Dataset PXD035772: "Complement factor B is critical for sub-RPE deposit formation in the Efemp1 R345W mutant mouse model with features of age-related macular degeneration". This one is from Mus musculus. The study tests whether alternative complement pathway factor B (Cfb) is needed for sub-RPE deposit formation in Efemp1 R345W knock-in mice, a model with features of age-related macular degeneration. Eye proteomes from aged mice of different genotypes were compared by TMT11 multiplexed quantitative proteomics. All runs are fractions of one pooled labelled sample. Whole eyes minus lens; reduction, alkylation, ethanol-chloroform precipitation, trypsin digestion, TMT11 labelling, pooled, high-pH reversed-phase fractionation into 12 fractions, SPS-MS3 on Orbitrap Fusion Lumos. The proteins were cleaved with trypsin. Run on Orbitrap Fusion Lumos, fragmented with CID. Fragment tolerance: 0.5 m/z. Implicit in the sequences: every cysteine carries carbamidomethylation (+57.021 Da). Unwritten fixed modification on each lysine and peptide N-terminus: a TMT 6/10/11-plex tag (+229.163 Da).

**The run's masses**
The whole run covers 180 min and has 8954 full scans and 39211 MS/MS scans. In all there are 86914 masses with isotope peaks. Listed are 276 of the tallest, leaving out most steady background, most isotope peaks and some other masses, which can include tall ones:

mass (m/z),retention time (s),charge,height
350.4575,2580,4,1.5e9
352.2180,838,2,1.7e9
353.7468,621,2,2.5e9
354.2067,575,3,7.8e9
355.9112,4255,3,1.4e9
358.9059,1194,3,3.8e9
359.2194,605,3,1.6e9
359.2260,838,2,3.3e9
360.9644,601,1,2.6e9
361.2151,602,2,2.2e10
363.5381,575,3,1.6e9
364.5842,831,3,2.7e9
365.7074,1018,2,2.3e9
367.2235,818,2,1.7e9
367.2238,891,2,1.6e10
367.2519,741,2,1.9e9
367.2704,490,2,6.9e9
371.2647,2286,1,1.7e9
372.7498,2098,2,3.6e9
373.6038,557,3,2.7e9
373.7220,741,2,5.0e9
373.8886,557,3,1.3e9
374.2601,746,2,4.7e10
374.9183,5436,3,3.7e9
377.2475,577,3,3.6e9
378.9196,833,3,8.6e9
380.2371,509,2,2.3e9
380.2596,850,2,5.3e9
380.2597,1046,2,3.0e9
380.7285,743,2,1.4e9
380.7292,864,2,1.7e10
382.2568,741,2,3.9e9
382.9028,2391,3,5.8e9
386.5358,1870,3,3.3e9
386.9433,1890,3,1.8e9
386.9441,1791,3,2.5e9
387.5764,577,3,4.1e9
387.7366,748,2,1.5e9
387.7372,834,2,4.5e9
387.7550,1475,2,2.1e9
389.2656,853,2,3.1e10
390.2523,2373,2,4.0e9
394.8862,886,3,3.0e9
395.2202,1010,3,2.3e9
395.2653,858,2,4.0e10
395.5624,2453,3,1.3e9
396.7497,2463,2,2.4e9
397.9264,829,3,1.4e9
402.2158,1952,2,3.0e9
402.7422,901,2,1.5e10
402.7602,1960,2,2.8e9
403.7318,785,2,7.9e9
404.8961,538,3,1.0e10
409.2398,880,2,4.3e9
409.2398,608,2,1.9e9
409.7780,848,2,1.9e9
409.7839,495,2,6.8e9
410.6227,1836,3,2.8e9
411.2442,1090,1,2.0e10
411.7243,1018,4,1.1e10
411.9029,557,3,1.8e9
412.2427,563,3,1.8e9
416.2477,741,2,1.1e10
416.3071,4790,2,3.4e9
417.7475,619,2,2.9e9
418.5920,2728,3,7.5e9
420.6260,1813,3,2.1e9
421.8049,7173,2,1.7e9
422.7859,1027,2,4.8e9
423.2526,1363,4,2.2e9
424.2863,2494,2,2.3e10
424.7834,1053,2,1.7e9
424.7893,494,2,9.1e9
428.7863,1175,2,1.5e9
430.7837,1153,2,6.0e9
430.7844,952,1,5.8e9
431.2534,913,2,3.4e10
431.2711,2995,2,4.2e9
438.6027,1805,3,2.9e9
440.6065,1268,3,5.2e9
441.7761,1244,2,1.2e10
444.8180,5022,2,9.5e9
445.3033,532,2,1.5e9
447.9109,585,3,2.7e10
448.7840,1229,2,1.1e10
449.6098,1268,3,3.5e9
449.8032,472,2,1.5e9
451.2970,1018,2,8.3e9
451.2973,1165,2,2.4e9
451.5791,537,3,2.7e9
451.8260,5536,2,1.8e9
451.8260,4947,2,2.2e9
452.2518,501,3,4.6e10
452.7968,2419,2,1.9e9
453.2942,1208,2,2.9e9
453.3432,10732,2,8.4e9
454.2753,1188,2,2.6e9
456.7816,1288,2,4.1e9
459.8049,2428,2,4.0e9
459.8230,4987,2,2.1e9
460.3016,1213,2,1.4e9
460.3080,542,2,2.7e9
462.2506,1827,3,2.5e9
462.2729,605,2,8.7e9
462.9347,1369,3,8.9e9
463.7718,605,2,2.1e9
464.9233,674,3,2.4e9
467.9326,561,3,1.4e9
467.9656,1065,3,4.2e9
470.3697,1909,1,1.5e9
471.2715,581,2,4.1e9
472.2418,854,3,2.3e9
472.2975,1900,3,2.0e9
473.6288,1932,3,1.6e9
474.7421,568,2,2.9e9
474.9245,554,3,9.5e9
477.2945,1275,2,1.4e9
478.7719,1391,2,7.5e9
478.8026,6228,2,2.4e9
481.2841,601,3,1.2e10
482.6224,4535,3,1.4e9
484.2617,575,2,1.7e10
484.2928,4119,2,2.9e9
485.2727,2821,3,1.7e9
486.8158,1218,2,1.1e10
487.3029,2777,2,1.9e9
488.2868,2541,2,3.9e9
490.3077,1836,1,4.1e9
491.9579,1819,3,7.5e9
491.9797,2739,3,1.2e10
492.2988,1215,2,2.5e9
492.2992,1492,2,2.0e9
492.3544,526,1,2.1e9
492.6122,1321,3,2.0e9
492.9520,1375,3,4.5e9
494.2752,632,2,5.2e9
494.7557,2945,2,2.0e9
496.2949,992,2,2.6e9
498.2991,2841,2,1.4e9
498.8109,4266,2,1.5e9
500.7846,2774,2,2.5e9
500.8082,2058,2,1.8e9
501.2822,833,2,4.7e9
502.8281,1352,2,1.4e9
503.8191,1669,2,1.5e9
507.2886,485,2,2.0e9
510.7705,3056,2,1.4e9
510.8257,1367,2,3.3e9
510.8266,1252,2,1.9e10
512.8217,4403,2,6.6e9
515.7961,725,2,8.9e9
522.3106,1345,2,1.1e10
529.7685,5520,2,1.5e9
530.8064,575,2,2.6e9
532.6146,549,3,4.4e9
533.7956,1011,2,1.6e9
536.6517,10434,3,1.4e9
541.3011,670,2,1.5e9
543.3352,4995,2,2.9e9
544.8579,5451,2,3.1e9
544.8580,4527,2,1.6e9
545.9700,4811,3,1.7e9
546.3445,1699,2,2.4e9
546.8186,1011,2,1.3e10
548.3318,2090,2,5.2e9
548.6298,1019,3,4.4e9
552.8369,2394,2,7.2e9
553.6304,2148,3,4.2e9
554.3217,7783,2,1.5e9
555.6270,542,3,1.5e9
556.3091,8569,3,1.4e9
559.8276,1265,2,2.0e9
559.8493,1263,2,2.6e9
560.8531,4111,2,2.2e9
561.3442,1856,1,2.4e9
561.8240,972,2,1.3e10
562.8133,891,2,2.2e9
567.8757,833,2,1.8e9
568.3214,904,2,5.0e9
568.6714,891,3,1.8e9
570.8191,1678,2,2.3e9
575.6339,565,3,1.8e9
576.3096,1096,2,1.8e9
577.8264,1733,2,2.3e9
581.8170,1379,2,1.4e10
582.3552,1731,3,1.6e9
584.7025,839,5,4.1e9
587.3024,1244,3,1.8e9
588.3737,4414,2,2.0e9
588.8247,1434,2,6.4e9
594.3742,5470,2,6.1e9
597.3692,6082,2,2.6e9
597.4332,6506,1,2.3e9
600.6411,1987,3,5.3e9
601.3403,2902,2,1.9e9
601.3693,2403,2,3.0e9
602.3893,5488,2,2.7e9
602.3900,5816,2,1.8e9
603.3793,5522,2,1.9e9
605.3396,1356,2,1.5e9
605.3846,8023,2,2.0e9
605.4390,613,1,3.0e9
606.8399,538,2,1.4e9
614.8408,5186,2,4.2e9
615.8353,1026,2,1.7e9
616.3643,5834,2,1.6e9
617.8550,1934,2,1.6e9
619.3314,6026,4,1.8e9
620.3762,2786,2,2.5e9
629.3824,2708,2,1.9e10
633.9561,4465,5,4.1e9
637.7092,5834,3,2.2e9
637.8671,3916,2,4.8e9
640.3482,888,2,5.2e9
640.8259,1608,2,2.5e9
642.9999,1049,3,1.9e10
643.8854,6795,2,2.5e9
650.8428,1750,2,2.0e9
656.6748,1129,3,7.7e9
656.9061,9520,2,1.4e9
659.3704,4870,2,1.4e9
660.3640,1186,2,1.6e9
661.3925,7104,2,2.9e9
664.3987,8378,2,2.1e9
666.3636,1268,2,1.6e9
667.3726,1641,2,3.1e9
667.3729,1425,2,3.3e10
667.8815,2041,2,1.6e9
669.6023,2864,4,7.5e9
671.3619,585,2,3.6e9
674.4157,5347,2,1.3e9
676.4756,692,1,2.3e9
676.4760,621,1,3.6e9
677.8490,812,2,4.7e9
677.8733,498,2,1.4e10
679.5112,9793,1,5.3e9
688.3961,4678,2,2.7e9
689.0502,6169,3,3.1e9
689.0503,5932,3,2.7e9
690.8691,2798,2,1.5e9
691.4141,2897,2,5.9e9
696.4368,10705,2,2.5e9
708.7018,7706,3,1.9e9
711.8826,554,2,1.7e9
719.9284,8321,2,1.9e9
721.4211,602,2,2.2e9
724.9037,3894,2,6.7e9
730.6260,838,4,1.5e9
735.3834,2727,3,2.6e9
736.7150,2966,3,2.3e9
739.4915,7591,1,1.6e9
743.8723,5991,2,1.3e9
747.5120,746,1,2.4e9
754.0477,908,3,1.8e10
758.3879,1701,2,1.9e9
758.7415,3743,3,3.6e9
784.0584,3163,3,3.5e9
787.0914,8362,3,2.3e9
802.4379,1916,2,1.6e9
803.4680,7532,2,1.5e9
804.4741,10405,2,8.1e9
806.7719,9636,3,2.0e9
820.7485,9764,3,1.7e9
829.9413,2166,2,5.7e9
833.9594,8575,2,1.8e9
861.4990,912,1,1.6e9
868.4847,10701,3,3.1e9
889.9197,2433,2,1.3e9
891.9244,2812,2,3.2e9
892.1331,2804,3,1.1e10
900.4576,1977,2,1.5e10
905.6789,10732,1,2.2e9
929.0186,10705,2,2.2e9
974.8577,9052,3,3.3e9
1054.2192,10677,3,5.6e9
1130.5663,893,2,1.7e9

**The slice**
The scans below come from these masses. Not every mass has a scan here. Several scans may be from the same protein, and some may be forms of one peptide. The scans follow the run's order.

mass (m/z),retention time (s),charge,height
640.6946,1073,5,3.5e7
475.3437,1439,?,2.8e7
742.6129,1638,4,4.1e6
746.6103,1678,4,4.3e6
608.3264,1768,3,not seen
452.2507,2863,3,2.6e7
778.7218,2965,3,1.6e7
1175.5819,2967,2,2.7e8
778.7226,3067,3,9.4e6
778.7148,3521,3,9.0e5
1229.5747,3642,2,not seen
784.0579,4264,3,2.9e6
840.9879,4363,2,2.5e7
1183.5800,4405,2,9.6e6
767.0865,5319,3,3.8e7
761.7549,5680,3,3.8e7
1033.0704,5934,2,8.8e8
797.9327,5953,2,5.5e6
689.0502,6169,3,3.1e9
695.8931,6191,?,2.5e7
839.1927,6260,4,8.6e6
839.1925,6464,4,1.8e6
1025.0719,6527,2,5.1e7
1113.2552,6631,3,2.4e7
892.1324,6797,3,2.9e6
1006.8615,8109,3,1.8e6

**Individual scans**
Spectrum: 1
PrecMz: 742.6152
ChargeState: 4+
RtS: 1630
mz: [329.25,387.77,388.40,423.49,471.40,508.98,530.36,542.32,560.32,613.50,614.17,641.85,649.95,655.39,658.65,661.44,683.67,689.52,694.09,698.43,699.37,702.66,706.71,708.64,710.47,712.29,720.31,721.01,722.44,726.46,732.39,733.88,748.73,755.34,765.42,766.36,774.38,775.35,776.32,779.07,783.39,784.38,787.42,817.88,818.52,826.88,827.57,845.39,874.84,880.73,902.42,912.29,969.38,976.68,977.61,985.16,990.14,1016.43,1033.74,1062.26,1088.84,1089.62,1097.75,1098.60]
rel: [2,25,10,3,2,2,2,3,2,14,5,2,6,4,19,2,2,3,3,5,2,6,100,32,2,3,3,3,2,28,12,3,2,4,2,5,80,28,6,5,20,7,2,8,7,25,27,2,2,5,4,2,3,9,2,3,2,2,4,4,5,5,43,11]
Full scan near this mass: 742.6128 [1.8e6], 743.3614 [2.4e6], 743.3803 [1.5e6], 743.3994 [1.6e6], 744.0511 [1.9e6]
Annotated peaks: b_11 2+ at 706.71; y_7 at 774.38; b_20 2+ at 1097.75; y_7 isotope at 775.35; b_14 2+ at 826.88; y_7 2+ at 387.77; b_13 2+ at 783.39; y_13 2+ at 658.65; b_9 2+ at 613.50; b_17 2+ at 976.68; y_16 2+ at 779.07; b_6 at 698.43; b_19 2+ at 1062.26; b_7 at 755.34; y_9 at 902.42; b_18 2+ at 1033.74; y_8 at 845.39; b_4 at 530.36; y_10 at 1016.43; y_3 at 329.25; y_6 at 661.44; b_6 isotope at 699.37
Peptide: GDAGPAGP(ox)KGEPGSP(ox)GENGAP(ox)GQM(ox)GPR
Assignment confidence: tentative, 55%
Could also be: GDAGPAGPKGEP(ox)GSP(ox)GENGAP(ox)GQM(ox)GPR [doubtful, 5%]
Localization is not certain.

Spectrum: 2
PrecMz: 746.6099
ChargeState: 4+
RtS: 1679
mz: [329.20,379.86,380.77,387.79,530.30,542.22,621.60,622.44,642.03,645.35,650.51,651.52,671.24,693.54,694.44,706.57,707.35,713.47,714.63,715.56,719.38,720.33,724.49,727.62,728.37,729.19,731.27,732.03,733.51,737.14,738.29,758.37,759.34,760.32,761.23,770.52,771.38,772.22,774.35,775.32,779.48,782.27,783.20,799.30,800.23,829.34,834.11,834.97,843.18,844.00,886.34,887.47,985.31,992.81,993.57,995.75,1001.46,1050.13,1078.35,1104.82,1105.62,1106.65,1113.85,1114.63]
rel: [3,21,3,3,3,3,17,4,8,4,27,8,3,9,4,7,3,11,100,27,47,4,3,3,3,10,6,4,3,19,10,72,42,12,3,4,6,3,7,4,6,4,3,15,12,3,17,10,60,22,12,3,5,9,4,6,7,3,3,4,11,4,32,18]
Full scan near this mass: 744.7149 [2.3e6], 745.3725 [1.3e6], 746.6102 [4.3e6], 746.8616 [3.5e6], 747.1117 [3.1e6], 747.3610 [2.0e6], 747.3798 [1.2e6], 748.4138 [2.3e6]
Annotated peaks: b_11 2+ at 714.63; y_7 at 758.37; b_14 2+ or y_17 2+ at 843.18; y_7 isotope at 759.34; b_20 2+ at 1113.85; y_13 2+ at 650.51; y_7 2+ at 379.86; b_9 2+ at 621.60; b_14-H2O 2+ at 834.11; b_13 2+ at 799.30; y_9 at 886.34; y_15-H2O 2+ at 713.47; b_17 2+ at 992.81; b_7 at 771.38; y_6 at 645.35; y_9 isotope at 887.47; y_8 at 829.34; b_4 at 530.30; y_3 at 329.20; b_7 isotope at 772.22
Peptide: GDAGP(ox)AGP(ox)KGEP(ox)GSP(ox)GENGAP(ox)GQMGPR
Assignment confidence: tentative, 60%
Could also be: n/a

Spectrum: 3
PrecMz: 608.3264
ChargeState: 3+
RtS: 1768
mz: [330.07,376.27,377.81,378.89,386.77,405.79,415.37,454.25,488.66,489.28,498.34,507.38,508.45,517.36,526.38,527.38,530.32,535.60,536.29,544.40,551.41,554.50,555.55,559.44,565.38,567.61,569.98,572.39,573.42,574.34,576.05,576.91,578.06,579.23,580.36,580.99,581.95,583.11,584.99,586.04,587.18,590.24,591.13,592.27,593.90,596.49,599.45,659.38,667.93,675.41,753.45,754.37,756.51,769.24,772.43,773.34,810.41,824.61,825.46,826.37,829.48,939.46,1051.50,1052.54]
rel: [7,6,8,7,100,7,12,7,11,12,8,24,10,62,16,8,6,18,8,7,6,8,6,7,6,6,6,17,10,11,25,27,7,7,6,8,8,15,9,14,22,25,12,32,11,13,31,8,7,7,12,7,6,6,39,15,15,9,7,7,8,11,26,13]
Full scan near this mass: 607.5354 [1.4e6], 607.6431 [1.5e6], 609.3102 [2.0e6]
Annotated peaks: y_5 2+ at 386.77; b_10-H2O 2+ at 517.36; y_5 at 772.43; y_10 2+ at 599.45; b_10 at 1051.50; y_8 2+ at 507.38; b_10 2+ at 526.38; b_7 at 810.41; y_5 isotope at 773.34; b_11 2+ at 583.11; b_10 isotope at 1052.54; b_6 at 753.45; y_6 2+ at 415.37; y_2 at 489.28; y_6 at 829.48; y_4 at 659.38; b_7 2+ at 405.79; y_1 at 376.27
Peptide: GPSGPQGPSGP(ox)P(ox)GP(ox)K
Assignment confidence: leaning, 75%
Could also be: n/a

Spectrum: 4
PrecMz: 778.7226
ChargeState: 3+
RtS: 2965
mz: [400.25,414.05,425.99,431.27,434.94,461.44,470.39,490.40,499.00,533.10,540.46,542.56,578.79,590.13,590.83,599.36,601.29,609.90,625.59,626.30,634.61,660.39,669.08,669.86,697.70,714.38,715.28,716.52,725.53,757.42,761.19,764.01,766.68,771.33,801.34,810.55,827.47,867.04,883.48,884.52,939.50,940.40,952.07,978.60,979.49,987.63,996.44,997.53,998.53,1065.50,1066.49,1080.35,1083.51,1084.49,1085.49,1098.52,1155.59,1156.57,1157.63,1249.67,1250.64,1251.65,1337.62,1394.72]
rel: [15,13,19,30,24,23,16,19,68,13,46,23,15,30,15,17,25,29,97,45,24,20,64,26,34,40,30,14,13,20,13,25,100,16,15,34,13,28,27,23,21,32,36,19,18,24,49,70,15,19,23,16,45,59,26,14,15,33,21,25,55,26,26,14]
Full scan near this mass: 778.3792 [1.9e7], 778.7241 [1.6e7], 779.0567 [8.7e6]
Annotated peaks: y_10 2+ or b_10 2+ at 499.00; y_10 or b_10 at 996.44; y_13 2+ at 626.30; b_11 at 1083.51; b_6 at 714.38; y_4 at 431.27; y_9 at 883.48; y_6 at 601.29; b_9 at 939.50; b_11-H2O at 1065.50; b_5 at 599.36; b_7 at 771.33; b_12 2+ at 590.83
Peptide: GSPGADGPAGSPGTP(ox)GPQGIAGQR
Assignment confidence: tentative, 40%
Could also be: n/a

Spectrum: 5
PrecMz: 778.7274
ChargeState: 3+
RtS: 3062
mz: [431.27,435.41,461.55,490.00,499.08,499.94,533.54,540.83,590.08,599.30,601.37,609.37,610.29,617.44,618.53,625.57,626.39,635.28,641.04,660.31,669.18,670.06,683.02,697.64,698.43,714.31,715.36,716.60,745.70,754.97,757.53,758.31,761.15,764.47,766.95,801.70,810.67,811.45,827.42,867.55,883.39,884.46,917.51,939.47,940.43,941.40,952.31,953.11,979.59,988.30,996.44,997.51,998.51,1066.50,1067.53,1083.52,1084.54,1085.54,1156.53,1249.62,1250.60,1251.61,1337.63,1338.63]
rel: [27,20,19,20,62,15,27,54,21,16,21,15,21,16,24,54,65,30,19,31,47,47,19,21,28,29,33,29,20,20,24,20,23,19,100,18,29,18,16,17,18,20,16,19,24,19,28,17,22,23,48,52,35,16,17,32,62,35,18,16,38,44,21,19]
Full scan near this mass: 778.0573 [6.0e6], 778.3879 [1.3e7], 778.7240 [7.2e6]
Annotated peaks: y_13 2+ at 626.39; y_10 or b_10 at 996.44; y_14 2+ or b_14 2+ at 670.06; y_13 at 1251.61; b_11 at 1083.52; b_6 at 714.31; y_15 2+ at 698.43; y_4 at 431.27; b_21 2+ at 988.30; b_13-H2O 2+ at 610.29; y_6 at 601.37; b_16 2+ at 754.97; y_14 or b_14 at 1338.63; b_9 at 939.47; y_9 at 883.39; b_18 2+ at 867.55; y_13-H2O 2+ at 617.44; b_5 at 599.30
Peptide: GSPGADGPAGSPGTP(ox)GPQGIAGQR
Assignment confidence: doubtful, 35%
Could also be: n/a

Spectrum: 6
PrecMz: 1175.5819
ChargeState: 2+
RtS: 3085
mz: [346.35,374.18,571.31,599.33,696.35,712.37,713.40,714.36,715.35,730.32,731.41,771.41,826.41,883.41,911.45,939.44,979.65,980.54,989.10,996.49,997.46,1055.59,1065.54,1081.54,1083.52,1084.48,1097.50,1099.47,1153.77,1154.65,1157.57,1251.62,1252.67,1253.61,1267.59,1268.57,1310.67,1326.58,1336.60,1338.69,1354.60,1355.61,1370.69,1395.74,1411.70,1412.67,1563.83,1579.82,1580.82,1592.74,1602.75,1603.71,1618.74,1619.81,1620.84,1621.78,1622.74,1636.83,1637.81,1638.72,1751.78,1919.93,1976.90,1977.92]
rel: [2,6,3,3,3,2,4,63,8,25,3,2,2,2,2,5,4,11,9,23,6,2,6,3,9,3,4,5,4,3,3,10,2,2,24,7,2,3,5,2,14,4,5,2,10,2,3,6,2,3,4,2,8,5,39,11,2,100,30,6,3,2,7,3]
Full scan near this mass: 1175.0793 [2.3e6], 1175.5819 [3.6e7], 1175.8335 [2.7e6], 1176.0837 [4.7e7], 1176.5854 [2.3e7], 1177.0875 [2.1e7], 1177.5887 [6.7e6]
Annotated peaks: y_18 at 1636.83; b_6 at 714.36; y_18 isotope at 1637.81; y_13 at 1267.59; b_10 or y_10 at 996.49; b_14 or y_14 at 1354.60; b_17 at 1621.78; y_15 at 1411.70; b_11 at 1083.52; y_22 2+ at 989.10; b_6 isotope at 715.35; y_18-H2O at 1618.74; y_13 isotope at 1268.57; y_22 at 1976.90; b_2 at 374.18; y_17 at 1579.82; b_11-H2O at 1065.54; b_9 at 939.44; y_11 at 1097.50; y_19 at 1751.78; b_6-H2O at 696.35; b_11 isotope at 1084.48; b_5 at 599.33; y_22 isotope at 1977.92; a_5 at 571.31; a_14 at 1326.58; y_15 isotope at 1412.67; a_11 at 1055.59; y_8 at 826.41; b_7 at 771.41; y_9 at 883.41; b_13 at 1253.61; b_20 at 1919.93; a_9 at 911.45; y_7-NH3 at 712.37; y_17 isotope at 1580.82; b_17 isotope at 1622.74; a_2 at 346.35; b_17-H2O at 1603.71
Peptide: GSPGADGPAGSP(ox)GTP(ox)GPQGIAGQR
Assignment confidence: doubtful, 20%
Could also be: GSPGADGP(ox)AGSPGTP(ox)GPQGIAGQR [doubtful, 10%]
Localization is not certain.

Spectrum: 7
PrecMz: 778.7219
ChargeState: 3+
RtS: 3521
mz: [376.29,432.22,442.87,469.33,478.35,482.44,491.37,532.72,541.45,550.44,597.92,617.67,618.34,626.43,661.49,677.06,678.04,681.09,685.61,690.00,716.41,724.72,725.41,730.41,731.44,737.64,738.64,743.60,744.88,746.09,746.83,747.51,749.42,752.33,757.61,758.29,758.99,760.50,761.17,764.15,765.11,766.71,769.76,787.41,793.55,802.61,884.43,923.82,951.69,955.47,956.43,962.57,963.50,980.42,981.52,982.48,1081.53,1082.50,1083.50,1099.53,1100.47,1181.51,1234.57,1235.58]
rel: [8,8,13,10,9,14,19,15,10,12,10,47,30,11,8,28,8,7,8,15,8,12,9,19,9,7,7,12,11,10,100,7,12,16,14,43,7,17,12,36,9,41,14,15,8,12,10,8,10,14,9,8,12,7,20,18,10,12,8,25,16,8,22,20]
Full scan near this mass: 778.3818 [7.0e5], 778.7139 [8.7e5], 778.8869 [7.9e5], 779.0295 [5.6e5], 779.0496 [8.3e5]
Annotated peaks: y_13 2+ or b_13-H2O 2+ at 618.34; b_11 at 1099.53; b_6 at 730.41; b_11 isotope at 1100.47; b_7 at 787.41; b_9 at 955.47; y_10-NH3 at 963.50; y_11 or b_11-H2O at 1081.53; b_8 at 884.43; b_6 isotope at 731.44; b_9 isotope at 956.43; y_10-H2O at 962.57; y_10 at 980.42
Peptide: GSP(ox)GADGPAGSPGTPGPQGIAGQR
Assignment confidence: doubtful, 35%
Could also be: n/a

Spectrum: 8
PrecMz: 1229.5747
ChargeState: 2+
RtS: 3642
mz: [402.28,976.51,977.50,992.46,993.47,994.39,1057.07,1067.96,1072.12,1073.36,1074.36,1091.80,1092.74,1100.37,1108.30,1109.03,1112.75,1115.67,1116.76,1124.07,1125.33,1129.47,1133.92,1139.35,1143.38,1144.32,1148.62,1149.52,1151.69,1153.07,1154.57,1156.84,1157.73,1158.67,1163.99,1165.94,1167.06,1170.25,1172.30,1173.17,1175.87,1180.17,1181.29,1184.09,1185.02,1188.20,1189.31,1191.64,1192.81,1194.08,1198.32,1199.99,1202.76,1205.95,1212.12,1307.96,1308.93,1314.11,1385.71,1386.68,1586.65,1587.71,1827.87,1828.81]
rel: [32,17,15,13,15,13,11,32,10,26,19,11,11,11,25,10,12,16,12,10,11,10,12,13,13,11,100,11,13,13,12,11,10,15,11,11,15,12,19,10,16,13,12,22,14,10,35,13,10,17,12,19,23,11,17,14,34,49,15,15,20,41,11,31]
Annotated peaks: b_2 at 402.28; y_10 at 1073.36; y_16 at 1586.65; y_10 isotope at 1074.36; b_14 at 1385.71; b_14 isotope at 1386.68; y_19 at 1827.87; b_11 at 1129.47
Peptide: GDTGAP(ox)GAP(ox)GSQGAP(ox)GLQGMP(ox)GER
Assignment confidence: doubtful, 20%
Could also be: GDTGAP(ox)GAP(ox)GSQGAPGLQGM(ox)P(ox)GER [doubtful, 15%]; GDTGAP(ox)GAP(ox)GSQGAP(ox)GLQGM(ox)PGER [doubtful, 5%]
Localization is not certain.

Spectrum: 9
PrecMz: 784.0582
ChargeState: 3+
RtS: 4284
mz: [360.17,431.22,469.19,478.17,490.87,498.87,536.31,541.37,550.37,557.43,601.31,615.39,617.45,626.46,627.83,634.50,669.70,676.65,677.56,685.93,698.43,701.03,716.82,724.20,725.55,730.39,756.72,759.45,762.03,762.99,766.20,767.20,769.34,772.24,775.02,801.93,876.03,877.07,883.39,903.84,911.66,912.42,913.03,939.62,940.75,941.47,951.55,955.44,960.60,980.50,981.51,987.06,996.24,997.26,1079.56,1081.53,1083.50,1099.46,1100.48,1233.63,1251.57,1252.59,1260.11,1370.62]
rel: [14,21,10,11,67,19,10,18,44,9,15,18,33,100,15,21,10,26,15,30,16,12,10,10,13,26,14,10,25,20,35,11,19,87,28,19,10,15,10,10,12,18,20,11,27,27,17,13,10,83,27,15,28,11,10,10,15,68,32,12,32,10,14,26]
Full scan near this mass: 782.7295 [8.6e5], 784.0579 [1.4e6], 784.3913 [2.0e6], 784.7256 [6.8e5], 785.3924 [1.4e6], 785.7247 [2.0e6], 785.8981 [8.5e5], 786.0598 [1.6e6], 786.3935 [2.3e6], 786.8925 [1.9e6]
Annotated peaks: y_13 2+ at 626.46; y_10 at 980.50; b_11 at 1099.46; y_10 2+ at 490.87; b_11 2+ at 550.37; y_13-H2O 2+ at 617.45; y_13 at 1251.57; b_11 isotope at 1100.48; b_14 2+ at 685.93; b_21 2+ at 996.24; y_10 isotope at 981.51; b_14 at 1370.62; b_6 at 730.39; y_4 at 431.22; b_7-H2O at 769.34; b_5 at 615.39; b_20-H2O 2+ at 951.55; y_15 2+ at 698.43; b_21-H2O 2+ at 987.06; y_6 at 601.31; y_3 at 360.17; b_9 at 955.44; y_13-H2O at 1233.63; y_13 isotope at 1252.59; y_14 2+ at 669.70; y_20 2+ or b_19 2+ at 903.84; y_11 at 1081.53; y_9 at 883.39; b_23-H2O 2+ at 1079.56; b_20 2+ at 960.60
Peptide: GSP(ox)GADGPAGSP(ox)GTPGPQGIAGQR
Assignment confidence: leaning, 75%
Could also be: n/a

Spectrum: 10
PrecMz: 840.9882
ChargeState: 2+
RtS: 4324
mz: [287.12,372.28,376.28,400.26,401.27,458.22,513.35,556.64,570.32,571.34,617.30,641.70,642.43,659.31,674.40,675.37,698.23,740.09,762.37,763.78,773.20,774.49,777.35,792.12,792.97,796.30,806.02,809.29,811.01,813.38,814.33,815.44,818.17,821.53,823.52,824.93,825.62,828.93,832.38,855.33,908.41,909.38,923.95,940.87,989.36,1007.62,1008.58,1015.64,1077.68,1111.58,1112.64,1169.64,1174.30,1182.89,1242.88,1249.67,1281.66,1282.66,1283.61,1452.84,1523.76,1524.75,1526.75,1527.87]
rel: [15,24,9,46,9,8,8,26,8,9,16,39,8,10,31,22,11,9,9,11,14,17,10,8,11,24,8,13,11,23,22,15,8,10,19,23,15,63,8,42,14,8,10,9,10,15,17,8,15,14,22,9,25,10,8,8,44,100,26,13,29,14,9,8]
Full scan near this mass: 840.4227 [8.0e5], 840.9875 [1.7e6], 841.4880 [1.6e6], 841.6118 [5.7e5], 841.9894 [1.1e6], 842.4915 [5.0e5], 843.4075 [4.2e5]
Annotated peaks: b_2 at 400.26; y_12 at 1281.66; y_12 2+ at 641.70; y_5 at 674.40; a_2 at 372.28; y_4 at 617.30; b_9 at 1007.62; b_1 at 287.12; y_10 at 1111.58; b_8 at 908.41; y_1 at 376.28; b_2 isotope at 401.27; b_6-H2O at 762.37; b_8 isotope at 909.38; b_3 at 513.35; b_4 at 570.32
Peptide: GLP(ox)GPP(ox)GAVGP(ox)AGK
Assignment confidence: leaning, 70%
Could also be: n/a

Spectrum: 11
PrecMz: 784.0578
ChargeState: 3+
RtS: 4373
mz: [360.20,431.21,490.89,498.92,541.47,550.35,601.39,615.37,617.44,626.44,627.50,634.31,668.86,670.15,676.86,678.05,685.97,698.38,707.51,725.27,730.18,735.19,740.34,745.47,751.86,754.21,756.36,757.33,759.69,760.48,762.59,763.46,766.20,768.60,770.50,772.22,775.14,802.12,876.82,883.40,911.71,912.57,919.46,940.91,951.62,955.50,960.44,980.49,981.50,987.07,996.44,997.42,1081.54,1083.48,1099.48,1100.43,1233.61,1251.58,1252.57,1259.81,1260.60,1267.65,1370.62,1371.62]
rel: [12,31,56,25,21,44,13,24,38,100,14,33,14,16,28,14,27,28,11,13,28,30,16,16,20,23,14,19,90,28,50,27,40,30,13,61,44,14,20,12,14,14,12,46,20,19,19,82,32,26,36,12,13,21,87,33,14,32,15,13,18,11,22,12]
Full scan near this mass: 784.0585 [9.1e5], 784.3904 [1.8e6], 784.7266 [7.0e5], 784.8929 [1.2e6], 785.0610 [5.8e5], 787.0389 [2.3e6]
Annotated peaks: y_13 2+ at 626.44; b_11 at 1099.48; y_10 at 980.49; y_10 2+ at 490.89; b_16 2+ at 762.59; b_11 2+ at 550.35; b_21 2+ at 996.44; b_11 isotope at 1100.43; y_10 isotope at 981.50; y_13 at 1251.58; y_4 at 431.21; b_6 at 730.18; b_14-H2O 2+ at 676.86; y_15 2+ at 698.38; b_14 2+ at 685.97; b_21-H2O 2+ at 987.07; b_5 at 615.37; b_14 at 1370.62; b_20-H2O 2+ at 951.62; b_9 at 955.50; b_20 2+ at 960.44; y_14 2+ at 670.15; y_13 isotope at 1252.57; y_13-H2O at 1233.61; y_6 at 601.39; y_11 at 1081.54; b_14 isotope at 1371.62; y_3 at 360.20; y_9 at 883.40
Peptide: GSP(ox)GADGPAGSP(ox)GTPGPQGIAGQR
Assignment confidence: leaning, 70%
Could also be: n/a

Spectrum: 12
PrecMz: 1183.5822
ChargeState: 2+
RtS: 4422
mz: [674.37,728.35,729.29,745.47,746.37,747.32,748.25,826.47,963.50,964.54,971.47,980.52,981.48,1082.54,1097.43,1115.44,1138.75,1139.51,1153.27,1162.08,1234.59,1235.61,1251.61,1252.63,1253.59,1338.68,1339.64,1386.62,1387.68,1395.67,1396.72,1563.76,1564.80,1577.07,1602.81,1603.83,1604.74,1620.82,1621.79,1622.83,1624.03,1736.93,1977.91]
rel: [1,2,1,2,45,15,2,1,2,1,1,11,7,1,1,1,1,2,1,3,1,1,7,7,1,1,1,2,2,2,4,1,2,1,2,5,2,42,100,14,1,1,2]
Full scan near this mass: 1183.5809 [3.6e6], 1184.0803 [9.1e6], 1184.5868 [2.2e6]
Annotated peaks: y_10 at 980.52; y_10 isotope at 981.48; y_13 at 1251.61; y_15 at 1395.67; b_14 at 1386.62; y_8 at 826.47
Peptide: GSP(ox)GADGP(ox)AGSP(ox)GTPGPQGIAGQR
Assignment confidence: doubtful, 35%
Could also be: n/a

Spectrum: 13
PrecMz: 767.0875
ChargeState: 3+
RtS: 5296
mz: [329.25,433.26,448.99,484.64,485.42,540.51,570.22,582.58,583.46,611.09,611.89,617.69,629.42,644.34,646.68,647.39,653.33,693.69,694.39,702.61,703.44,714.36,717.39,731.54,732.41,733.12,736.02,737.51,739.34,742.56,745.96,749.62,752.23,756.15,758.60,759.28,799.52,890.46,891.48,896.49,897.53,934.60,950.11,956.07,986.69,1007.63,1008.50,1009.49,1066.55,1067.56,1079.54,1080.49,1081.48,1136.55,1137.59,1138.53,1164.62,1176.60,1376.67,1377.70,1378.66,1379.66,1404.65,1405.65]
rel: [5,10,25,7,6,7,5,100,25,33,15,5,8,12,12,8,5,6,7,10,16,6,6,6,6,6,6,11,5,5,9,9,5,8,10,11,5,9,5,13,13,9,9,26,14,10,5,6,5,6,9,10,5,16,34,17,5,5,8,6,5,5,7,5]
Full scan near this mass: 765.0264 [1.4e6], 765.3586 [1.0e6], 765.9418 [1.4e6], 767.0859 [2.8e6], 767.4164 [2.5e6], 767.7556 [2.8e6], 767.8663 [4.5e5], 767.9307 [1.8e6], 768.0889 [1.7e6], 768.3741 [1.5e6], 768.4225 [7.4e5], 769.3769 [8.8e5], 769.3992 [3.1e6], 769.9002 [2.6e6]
Annotated peaks: none
Peptide: no confident match

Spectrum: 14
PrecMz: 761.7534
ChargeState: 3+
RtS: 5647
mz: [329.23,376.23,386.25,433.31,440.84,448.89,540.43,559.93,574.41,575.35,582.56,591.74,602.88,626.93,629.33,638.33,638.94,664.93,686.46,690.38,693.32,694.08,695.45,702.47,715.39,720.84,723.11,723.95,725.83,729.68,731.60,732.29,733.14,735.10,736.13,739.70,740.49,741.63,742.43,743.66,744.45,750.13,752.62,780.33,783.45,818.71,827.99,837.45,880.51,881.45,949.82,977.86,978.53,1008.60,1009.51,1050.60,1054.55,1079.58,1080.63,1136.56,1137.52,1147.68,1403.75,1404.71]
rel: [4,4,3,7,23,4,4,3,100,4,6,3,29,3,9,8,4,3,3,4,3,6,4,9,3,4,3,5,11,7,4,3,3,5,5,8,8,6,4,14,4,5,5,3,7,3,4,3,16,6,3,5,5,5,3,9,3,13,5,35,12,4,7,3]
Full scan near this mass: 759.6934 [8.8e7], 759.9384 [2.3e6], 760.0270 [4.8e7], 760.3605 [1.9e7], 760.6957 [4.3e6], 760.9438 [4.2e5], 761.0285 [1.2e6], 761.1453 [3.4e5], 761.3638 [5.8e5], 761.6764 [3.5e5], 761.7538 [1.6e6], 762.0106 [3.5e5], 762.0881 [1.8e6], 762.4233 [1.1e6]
Annotated peaks: y_10 2+ at 574.41; b_11 at 1136.56; y_11 2+ at 602.88; y_7 2+ at 440.84; y_7 at 880.51; b_10 at 1079.58; b_11 isotope at 1137.52; b_14 2+ at 702.47; y_9 at 1050.60; y_4 at 629.33; y_12 2+ at 638.33; b_14 at 1403.75; y_6 at 783.45; y_2 at 433.31; y_7 isotope at 881.45; b_10 isotope at 1080.63; b_9 at 1008.60; y_14 2+ at 723.95; b_10 2+ at 540.43; b_1 at 329.23; b_17 2+ at 827.99; y_1 at 376.23; y_13 2+ at 695.45; y_10 at 1147.68; b_14 isotope at 1404.71; b_7 at 837.45; b_2 at 386.25; y_5 at 686.46; b_9 isotope at 1009.51
Peptide: VGPP(ox)GPSGNAGPP(ox)GPPGPVGK
Assignment confidence: leaning, 65%
Could also be: n/a

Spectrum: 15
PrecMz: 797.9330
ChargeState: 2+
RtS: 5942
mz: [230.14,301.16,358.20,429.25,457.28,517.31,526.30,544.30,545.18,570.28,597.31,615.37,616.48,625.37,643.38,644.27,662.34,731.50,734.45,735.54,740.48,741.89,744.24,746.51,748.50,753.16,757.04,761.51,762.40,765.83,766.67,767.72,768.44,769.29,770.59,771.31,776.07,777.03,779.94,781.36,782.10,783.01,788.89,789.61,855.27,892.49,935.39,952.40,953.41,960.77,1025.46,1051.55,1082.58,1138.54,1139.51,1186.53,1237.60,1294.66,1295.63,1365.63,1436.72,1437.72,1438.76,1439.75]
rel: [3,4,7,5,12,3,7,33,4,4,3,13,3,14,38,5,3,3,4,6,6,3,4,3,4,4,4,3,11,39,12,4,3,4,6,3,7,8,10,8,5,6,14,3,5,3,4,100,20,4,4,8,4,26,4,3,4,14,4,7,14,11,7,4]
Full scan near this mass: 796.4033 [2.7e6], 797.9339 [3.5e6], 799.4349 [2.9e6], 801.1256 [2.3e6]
Annotated peaks: y_10 at 952.40; b_5 at 643.38; b_4 at 544.30; y_12 at 1138.54; y_10 isotope at 953.41; b_5-H2O at 625.37; precursor-H2O 2+ at 788.89; y_14 at 1294.66; a_5 at 615.37; b_3 at 457.28; y_11 at 1051.55; y_8-NH3 at 781.36; b_2 at 358.20; b_4-H2O at 526.30; b_6 at 740.48; a_3 at 429.25; b_5 isotope at 644.27; y_10-NH3 at 935.39; y_12 isotope at 1139.51; b_1 at 301.16; y_13 at 1237.60; b_4 isotope at 545.18; b_9 at 1025.46; b_10 at 1082.58; y_6 at 570.28
Peptide: AGVSVPGPMGPSGPR
Assignment confidence: confident, 99%
Could also be: n/a

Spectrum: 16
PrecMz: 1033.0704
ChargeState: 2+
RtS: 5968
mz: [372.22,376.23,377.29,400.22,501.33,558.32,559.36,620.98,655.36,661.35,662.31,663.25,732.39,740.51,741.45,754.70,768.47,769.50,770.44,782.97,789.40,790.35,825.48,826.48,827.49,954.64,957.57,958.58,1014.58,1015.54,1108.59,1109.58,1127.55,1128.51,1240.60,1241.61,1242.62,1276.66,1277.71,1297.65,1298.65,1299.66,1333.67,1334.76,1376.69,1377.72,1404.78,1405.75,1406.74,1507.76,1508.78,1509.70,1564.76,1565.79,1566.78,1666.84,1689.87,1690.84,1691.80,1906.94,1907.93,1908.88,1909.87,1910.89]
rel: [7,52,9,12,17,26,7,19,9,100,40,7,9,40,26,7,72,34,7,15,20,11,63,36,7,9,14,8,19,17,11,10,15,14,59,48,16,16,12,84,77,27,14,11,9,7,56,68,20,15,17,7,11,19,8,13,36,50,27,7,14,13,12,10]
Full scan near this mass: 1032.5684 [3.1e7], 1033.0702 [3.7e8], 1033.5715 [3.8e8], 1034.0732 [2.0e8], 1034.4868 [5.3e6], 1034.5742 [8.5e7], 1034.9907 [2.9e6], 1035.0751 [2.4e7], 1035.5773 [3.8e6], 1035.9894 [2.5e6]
Annotated peaks: y_4 at 661.35; y_12 at 1297.65; y_12 isotope at 1298.65; b_6 at 768.47; b_7 at 825.48; y_11 at 1240.60; b_14 at 1404.78; y_1 at 376.23; y_11 isotope at 1241.61; y_4 isotope at 662.31; a_6 at 740.51; b_7 isotope at 826.48; b_17 at 1689.87; b_6 isotope at 769.50; b_4 at 558.32; y_6 at 789.40; y_9 at 1014.58; y_11 2+ at 620.98; b_3 at 501.33; y_14 isotope at 1508.78; b_12 at 1276.66; y_15 2+ at 782.97; y_14 at 1507.76; y_10 at 1127.55; y_8 at 957.57; b_13 at 1333.67; b_12 isotope at 1277.71; b_2 at 400.22; y_15 at 1564.76; b_10 at 1108.59; b_13 isotope at 1334.76; y_6 isotope at 790.35; b_5 at 655.36; y_1 isotope at 377.29; y_5 at 732.39; y_8 isotope at 958.58; b_4 isotope at 559.36; y_14 2+ at 754.70; a_2 at 372.22
Peptide: GLTGPIGP(ox)P(ox)GPAGAP(ox)GDK
Assignment confidence: leaning, 75%
Could also be: n/a

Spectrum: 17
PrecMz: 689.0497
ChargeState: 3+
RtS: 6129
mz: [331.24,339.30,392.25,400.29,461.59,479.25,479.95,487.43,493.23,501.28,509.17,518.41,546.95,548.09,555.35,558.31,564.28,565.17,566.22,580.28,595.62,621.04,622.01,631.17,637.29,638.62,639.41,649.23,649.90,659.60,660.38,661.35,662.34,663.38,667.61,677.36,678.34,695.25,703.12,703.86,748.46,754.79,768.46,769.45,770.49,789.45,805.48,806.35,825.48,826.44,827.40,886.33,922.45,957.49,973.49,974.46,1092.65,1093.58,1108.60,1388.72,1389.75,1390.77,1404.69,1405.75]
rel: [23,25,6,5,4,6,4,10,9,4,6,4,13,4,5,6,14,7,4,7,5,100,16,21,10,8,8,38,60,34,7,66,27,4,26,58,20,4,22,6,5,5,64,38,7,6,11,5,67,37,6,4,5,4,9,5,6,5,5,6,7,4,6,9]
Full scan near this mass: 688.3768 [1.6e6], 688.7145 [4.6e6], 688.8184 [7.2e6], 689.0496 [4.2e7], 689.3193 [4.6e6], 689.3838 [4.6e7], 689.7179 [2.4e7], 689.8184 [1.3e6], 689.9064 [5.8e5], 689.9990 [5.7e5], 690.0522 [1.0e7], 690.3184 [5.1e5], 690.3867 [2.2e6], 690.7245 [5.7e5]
Annotated peaks: y_11 2+ at 621.04; b_7 at 825.48; y_4 at 661.35; b_6 at 768.46; b_6 isotope at 769.45; y_12 2+ at 649.23; b_7 isotope at 826.44; y_4 isotope at 662.34; b_13 2+ at 667.61; y_4 2+ at 331.24; b_14 2+ at 703.12; b_10 2+ at 546.95; y_8 2+ at 487.43; b_5-H2O at 637.29; y_8 at 973.49; b_4 at 558.31; y_6 at 789.45; b_10 at 1092.65; b_14 at 1404.69; y_8 isotope at 974.46; b_8 at 922.45; b_10 isotope at 1093.58; b_2 at 400.29; b_9 2+ at 518.41; b_3 at 501.28
Peptide: GLTGPIGPP(ox)GP(ox)AGAP(ox)GDK
Assignment confidence: tentative, 60%
Could also be: GLTGPIGP(ox)PGP(ox)AGAP(ox)GDK [doubtful, 5%]
Localization is not certain.

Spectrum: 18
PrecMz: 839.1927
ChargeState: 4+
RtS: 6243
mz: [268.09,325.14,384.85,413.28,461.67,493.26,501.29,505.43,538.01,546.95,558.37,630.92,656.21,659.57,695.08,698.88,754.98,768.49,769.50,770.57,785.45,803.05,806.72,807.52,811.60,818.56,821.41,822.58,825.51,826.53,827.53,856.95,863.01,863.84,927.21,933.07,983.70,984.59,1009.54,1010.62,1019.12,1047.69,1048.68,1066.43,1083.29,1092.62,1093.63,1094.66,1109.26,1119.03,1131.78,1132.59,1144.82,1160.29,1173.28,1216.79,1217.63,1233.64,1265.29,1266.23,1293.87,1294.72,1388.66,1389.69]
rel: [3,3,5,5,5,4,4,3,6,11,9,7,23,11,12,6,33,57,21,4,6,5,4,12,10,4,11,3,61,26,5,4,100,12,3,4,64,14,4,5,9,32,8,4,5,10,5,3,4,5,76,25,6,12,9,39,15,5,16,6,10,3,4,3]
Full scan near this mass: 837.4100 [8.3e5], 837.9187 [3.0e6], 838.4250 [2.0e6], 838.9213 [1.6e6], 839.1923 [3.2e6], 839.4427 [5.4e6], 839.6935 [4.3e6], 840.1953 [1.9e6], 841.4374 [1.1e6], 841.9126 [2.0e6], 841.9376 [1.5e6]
Annotated peaks: y_27 3+ at 863.01; y_23 2+ at 1131.78; y_19 2+ at 983.70; b_7 or y_9 at 825.51; b_6 or y_8 at 768.49; y_25 2+ at 1216.79; y_23 3+ at 754.98; y_21 2+ at 1047.69; y_19 3+ at 656.21; y_26 2+ or b_24 2+ at 1265.29; b_14 2+ at 695.08; b_7-H2O at 807.52; y_24 2+ at 1160.29; b_10 2+ at 546.95; b_13 2+ at 659.57; b_10 at 1092.62; b_25 2+ or y_27 2+ at 1293.87; y_25 3+ at 811.60; y_20 2+ at 1019.12; b_22 2+ at 1173.28; b_4 or y_6 at 558.37; b_21 2+ at 1144.82; b_10 isotope at 1093.63; y_22 2+ at 1083.29; y_11 at 1009.54; b_14 at 1388.66; y_12 at 1066.43; b_20 2+ at 1109.26; y_11 2+ at 505.43; b_14 isotope at 1389.69
Peptide: GLTGPIGPP(ox)GPAGAP(ox)GDKGEAGPSGPP(ox)GPTGAR
Assignment confidence: tentative, 55%
Could also be: GLTGPIGPP(ox)GPAGAP(ox)GDKGEAGPSGPPGP(ox)TGAR [doubtful, 5%]
Localization is not certain.

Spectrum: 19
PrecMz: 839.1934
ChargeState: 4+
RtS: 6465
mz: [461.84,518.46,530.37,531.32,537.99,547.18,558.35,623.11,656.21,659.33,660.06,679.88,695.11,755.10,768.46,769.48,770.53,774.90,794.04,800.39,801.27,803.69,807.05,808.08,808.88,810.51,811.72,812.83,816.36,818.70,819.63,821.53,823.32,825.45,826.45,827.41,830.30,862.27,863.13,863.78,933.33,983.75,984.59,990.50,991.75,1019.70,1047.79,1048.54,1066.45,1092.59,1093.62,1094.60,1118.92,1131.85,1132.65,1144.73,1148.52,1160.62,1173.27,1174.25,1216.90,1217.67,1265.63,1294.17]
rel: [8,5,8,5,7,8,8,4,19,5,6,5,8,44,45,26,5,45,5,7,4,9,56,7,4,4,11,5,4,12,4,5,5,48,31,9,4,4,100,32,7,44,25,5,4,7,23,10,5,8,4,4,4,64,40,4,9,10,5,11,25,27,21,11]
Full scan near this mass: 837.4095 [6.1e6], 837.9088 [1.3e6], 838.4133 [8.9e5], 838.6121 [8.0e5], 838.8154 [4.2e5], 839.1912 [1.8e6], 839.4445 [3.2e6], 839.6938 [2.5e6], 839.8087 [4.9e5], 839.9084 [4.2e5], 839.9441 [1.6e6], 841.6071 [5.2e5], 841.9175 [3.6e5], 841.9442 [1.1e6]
Annotated peaks: y_27 3+ at 863.13; y_23 2+ at 1131.85; y_9 at 825.45; y_8 or b_6 at 768.46; y_19 2+ at 983.75; y_23 3+ at 755.10; y_9 isotope at 826.45; y_25 2+ at 1216.90; y_21 2+ at 1047.79; y_26 2+ or b_24 2+ at 1265.63; y_19 3+ at 656.21; y_25 3+ at 811.72; y_6 or b_4 at 558.35; a_4 at 530.37; b_10 at 1092.59; b_22 2+ at 1173.27; y_12 at 1066.45; b_10 isotope at 1093.62; b_21 2+ at 1144.73
Peptide: GLTGPIGPP(ox)GPAGAP(ox)GDKGEAGPSGPP(ox)GPTGAR
Assignment confidence: doubtful, 30%
Could also be: n/a

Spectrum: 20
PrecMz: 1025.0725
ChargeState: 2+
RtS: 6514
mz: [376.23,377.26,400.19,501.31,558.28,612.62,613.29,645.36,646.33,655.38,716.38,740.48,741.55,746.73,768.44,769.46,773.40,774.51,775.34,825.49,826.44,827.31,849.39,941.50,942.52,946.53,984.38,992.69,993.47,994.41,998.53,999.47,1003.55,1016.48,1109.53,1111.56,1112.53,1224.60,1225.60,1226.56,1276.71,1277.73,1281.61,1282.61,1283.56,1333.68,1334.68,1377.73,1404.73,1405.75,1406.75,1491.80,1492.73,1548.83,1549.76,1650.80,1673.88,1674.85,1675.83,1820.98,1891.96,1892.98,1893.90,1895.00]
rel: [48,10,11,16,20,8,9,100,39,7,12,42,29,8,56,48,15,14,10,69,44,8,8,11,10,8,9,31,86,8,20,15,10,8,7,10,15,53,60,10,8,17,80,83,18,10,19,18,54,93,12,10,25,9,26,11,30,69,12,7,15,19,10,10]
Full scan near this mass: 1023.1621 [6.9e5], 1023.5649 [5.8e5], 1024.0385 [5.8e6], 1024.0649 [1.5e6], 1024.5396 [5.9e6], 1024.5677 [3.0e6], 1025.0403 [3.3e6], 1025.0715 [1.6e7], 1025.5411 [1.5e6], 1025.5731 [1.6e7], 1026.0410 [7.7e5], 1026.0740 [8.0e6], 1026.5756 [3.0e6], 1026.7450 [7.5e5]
Annotated peaks: y_4 at 645.36; y_12 at 1281.61; b_7 at 825.49; b_6 at 768.44; b_14 at 1404.73; y_11 at 1224.60; y_1 at 376.23; b_7 isotope at 826.44; a_6 at 740.48; y_4 isotope at 646.33; b_17 at 1673.88; b_4 at 558.28; y_9 at 998.53; y_13-NH3 at 1377.73; b_3 at 501.31; y_9 isotope at 999.47; y_6 at 773.40; y_5 at 716.38; y_8 at 941.50; b_2 at 400.19; y_1 isotope at 377.26; y_14 at 1491.80; y_10 at 1111.56; b_13 at 1333.68; y_11 2+ at 613.29; y_15 at 1548.83; y_14 2+ at 746.73; b_12 at 1276.71; b_5 at 655.38
Peptide: GLTGPIGP(ox)P(ox)GPAGAPGDK
Assignment confidence: fairly confident, 90%
Could also be: n/a

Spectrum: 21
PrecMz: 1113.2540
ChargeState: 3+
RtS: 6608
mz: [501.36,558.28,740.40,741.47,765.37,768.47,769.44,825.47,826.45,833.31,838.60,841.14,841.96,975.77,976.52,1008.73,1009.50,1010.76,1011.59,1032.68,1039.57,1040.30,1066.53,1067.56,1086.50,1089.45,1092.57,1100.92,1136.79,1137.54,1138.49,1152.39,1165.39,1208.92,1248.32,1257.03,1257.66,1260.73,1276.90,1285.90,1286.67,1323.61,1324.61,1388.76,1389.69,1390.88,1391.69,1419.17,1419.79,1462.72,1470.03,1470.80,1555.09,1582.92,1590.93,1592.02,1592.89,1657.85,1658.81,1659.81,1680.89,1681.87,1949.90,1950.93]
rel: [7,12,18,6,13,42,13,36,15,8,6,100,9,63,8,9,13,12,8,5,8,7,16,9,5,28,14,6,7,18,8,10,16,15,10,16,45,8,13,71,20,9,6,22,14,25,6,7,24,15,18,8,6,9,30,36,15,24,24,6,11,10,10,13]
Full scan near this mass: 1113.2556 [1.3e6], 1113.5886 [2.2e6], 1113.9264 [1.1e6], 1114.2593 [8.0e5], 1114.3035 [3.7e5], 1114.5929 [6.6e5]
Annotated peaks: y_16 2+ at 841.14; b_25 2+ or y_27 2+ at 1285.90; y_19 2+ at 975.77; b_6 or y_8 at 768.47; b_7 or y_9 at 825.47; y_29 2+ or b_27 2+ at 1390.88; b_17 at 1657.85; b_17 isotope at 1658.81; b_14 at 1388.76; y_13 at 1137.54; y_31 2+ at 1470.03; y_26 2+ or b_24 2+ at 1257.03; y_12 at 1066.53; b_22 2+ at 1165.39; y_25 2+ at 1208.92; b_14 isotope at 1389.69; b_10 at 1092.57; y_19 isotope at 1950.93; b_25-H2O 2+ or y_27-H2O 2+ at 1276.90; y_11 at 1009.50; y_6 or b_4 at 558.28; y_16 at 1680.89; y_24 2+ at 1152.39; y_19 at 1949.90; b_24-H2O 2+ or y_26-H2O 2+ at 1248.32; y_16 isotope at 1681.87; y_15 at 1323.61; y_12 isotope at 1067.56; b_12 at 1260.73; y_13 isotope at 1138.49; y_21 2+ at 1039.57; b_21 2+ at 1136.79; y_15 isotope at 1324.61; y_26 3+ at 838.60; b_20 2+ at 1100.92
Peptide: GLTGPIGPP(ox)GPAGAPGDKGEAGPSGPP(ox)GPTGAR
Assignment confidence: tentative, 45%
Could also be: GLTGPIGPP(ox)GPAGAPGDKGEAGP(ox)SGPPGPTGAR [doubtful, 10%]; GLTGPIGPP(ox)GPAGAPGDKGEAGPSGPPGP(ox)TGAR [doubtful, 5%]
Localization is not certain.

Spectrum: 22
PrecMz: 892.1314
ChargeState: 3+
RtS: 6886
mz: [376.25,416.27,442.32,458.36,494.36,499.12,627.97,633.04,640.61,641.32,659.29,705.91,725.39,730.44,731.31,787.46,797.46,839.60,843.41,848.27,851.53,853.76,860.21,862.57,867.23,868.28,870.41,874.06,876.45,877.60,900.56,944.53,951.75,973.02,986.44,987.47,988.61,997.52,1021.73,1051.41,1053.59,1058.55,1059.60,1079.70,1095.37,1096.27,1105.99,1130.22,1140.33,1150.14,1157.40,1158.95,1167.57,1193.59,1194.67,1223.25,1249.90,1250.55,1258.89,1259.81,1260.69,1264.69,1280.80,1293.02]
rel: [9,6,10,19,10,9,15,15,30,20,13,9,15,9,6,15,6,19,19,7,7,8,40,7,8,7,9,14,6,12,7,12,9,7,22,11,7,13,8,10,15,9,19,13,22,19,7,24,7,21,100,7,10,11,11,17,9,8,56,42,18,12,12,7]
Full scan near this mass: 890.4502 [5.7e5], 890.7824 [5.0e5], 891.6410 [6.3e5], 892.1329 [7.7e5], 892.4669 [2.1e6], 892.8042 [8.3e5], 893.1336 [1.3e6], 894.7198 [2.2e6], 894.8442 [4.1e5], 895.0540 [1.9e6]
Annotated peaks: y_16 2+ at 860.21; y_22 2+ at 1130.22; b_23 2+ at 1150.14; b_16 2+ at 839.60; y_6 at 787.46; b_11 2+ at 627.97; y_8 at 997.52; y_21 2+ at 1079.70; b_18 2+ at 944.53; y_11 at 1264.69; y_10 at 1167.57; y_20 2+ or b_9-NH3 at 1051.41; y_5 at 730.44; y_1 at 376.25; b_13 2+ at 705.91; b_20 2+ at 1021.73; b_19 2+ at 973.02; y_7 at 900.56; y_16-H2O 2+ at 851.53; b_2 at 416.27
Peptide: GETGPAGRP(ox)GEVGPP(ox)GPP(ox)GPAGEK
Assignment confidence: leaning, 70%
Could also be: n/a

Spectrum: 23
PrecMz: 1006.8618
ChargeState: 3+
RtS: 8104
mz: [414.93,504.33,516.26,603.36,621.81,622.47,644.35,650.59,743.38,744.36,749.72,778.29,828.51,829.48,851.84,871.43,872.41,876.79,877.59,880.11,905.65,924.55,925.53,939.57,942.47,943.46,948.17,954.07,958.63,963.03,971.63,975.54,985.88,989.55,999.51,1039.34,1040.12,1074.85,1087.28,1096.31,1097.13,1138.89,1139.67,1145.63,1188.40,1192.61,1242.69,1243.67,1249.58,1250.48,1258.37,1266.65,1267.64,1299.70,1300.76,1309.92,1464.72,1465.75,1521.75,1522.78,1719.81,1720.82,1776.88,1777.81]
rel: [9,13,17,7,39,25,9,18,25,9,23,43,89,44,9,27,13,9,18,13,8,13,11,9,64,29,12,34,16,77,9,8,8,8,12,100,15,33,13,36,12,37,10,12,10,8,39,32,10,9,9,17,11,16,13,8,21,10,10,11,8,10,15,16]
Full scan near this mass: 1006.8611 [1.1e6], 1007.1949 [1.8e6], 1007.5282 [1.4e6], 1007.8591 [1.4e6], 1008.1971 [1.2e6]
Annotated peaks: y_21 2+ at 1039.34; y_7 at 828.51; b_9 at 942.47; y_7 isotope at 829.48; y_15 2+ at 778.29; y_11 2+ at 621.81; y_11 at 1242.69; y_24 2+ at 1138.89; b_23 2+ at 1096.31; y_19 2+ at 954.07; y_22 2+ at 1074.85; y_11 isotope at 1243.67; b_9 isotope at 943.46; b_8 at 871.43; b_6 at 743.38; b_15 at 1464.72; y_12 2+ at 650.59; b_3 at 516.26; b_13 at 1266.65; y_12 at 1299.70; y_8-NH3 at 958.63; b_19 isotope at 1777.81; b_19 at 1776.88; y_3 at 504.33; b_8 isotope at 872.41; b_19-H2O 2+ at 880.11; y_12 isotope at 1300.76; b_9-H2O at 924.55; b_10 at 999.51; y_10 at 1145.63; b_16 isotope at 1522.78; b_13 isotope at 1267.64; b_15 isotope at 1465.75; b_16 at 1521.75; y_25 2+ at 1188.40; b_18 isotope at 1720.82; b_6 isotope at 744.36; b_5 at 644.35; y_17 2+ at 876.79; y_7 2+ at 414.93; b_27 2+ at 1258.37; b_18 at 1719.81; y_8 at 975.54; y_18 2+ at 905.65; b_12-NH3 at 1192.61; y_28 2+ at 1309.92; y_4 at 603.36
Peptide: GNDGAVGAAGP(ox)PGPTGPTGPP(ox)GFPGAVGAK
Assignment confidence: tentative, 50%
Could also be: GNDGAVGAAGPP(ox)GPTGPTGPP(ox)GFPGAVGAK [doubtful, 20%]
Localization is not certain.

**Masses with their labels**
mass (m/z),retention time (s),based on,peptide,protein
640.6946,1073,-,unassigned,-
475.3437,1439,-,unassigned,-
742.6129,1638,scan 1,GDAGPAGP(ox)KGEPGSP(ox)GENGAP(ox)GQM(ox)GPR (uncertain),"Col1a1, if the peptide is right"
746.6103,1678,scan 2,GDAGP(ox)AGP(ox)KGEP(ox)GSP(ox)GENGAP(ox)GQMGPR (uncertain),"Col1a1, if the peptide is right"
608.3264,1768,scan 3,GPSGPQGPSGP(ox)P(ox)GP(ox)K (uncertain),"Col1a1, if the peptide is right"
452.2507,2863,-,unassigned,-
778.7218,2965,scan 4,GSPGADGPAGSPGTP(ox)GPQGIAGQR (only a guess),"Col1a1, if the peptide is right"
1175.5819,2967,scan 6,GSPGADGPAGSP(ox)GTP(ox)GPQGIAGQR (only a guess),"Col1a1, if the peptide is right"
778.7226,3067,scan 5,GSPGADGPAGSPGTP(ox)GPQGIAGQR (only a guess),"Col1a1, if the peptide is right"
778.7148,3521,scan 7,GSP(ox)GADGPAGSPGTPGPQGIAGQR (only a guess),"Col1a1, if the peptide is right"
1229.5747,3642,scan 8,GDTGAP(ox)GAP(ox)GSQGAP(ox)GLQGMP(ox)GER (only a guess),"Col1a1, if the peptide is right"
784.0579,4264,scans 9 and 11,GSP(ox)GADGPAGSP(ox)GTPGPQGIAGQR (uncertain),"Col1a1, if the peptide is right"
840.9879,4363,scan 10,GLP(ox)GPP(ox)GAVGP(ox)AGK (uncertain),"Col1a1, if the peptide is right"
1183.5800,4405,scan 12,GSP(ox)GADGP(ox)AGSP(ox)GTPGPQGIAGQR (only a guess),"Col1a1, if the peptide is right"
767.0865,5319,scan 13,unassigned,-
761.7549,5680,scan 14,VGPP(ox)GPSGNAGPP(ox)GPPGPVGK (uncertain),"Col1a1, if the peptide is right"
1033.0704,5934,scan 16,GLTGPIGP(ox)P(ox)GPAGAP(ox)GDK (uncertain),"Col1a1, if the peptide is right"
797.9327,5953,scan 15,AGVSVPGPMGPSGPR,Col1a1
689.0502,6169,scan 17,GLTGPIGPP(ox)GP(ox)AGAP(ox)GDK (uncertain),"Col1a1, if the peptide is right"
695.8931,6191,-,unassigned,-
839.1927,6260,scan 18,GLTGPIGPP(ox)GPAGAP(ox)GDKGEAGPSGPP(ox)GPTGAR (uncertain),"Col1a1, if the peptide is right"
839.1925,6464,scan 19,GLTGPIGPP(ox)GPAGAP(ox)GDKGEAGPSGPP(ox)GPTGAR (only a guess),"Col1a1, if the peptide is right"
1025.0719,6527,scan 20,GLTGPIGP(ox)P(ox)GPAGAPGDK,Col1a1
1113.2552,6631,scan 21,GLTGPIGPP(ox)GPAGAPGDKGEAGPSGPP(ox)GPTGAR (only a guess),"Col1a1, if the peptide is right"
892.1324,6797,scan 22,GETGPAGRP(ox)GEVGPP(ox)GPP(ox)GPAGEK (uncertain),"Col1a1, if the peptide is right"
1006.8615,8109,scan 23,GNDGAVGAAGP(ox)PGPTGPTGPP(ox)GFPGAVGAK (uncertain),"Col1a1, if the peptide is right"

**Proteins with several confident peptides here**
- Scans 15 and 20: 2 peptides of Collagen alpha-1(I) chain (Col1a1, P11087). These scans cover residues 162-176 and 753-770 of its 1453 residues. Scans 1, 2, 3, 4, 5, 6, 7, 8, 9, 10, 11, 12, 14, 16, 17, 18, 19, 21, 22 and 23 may belong here too.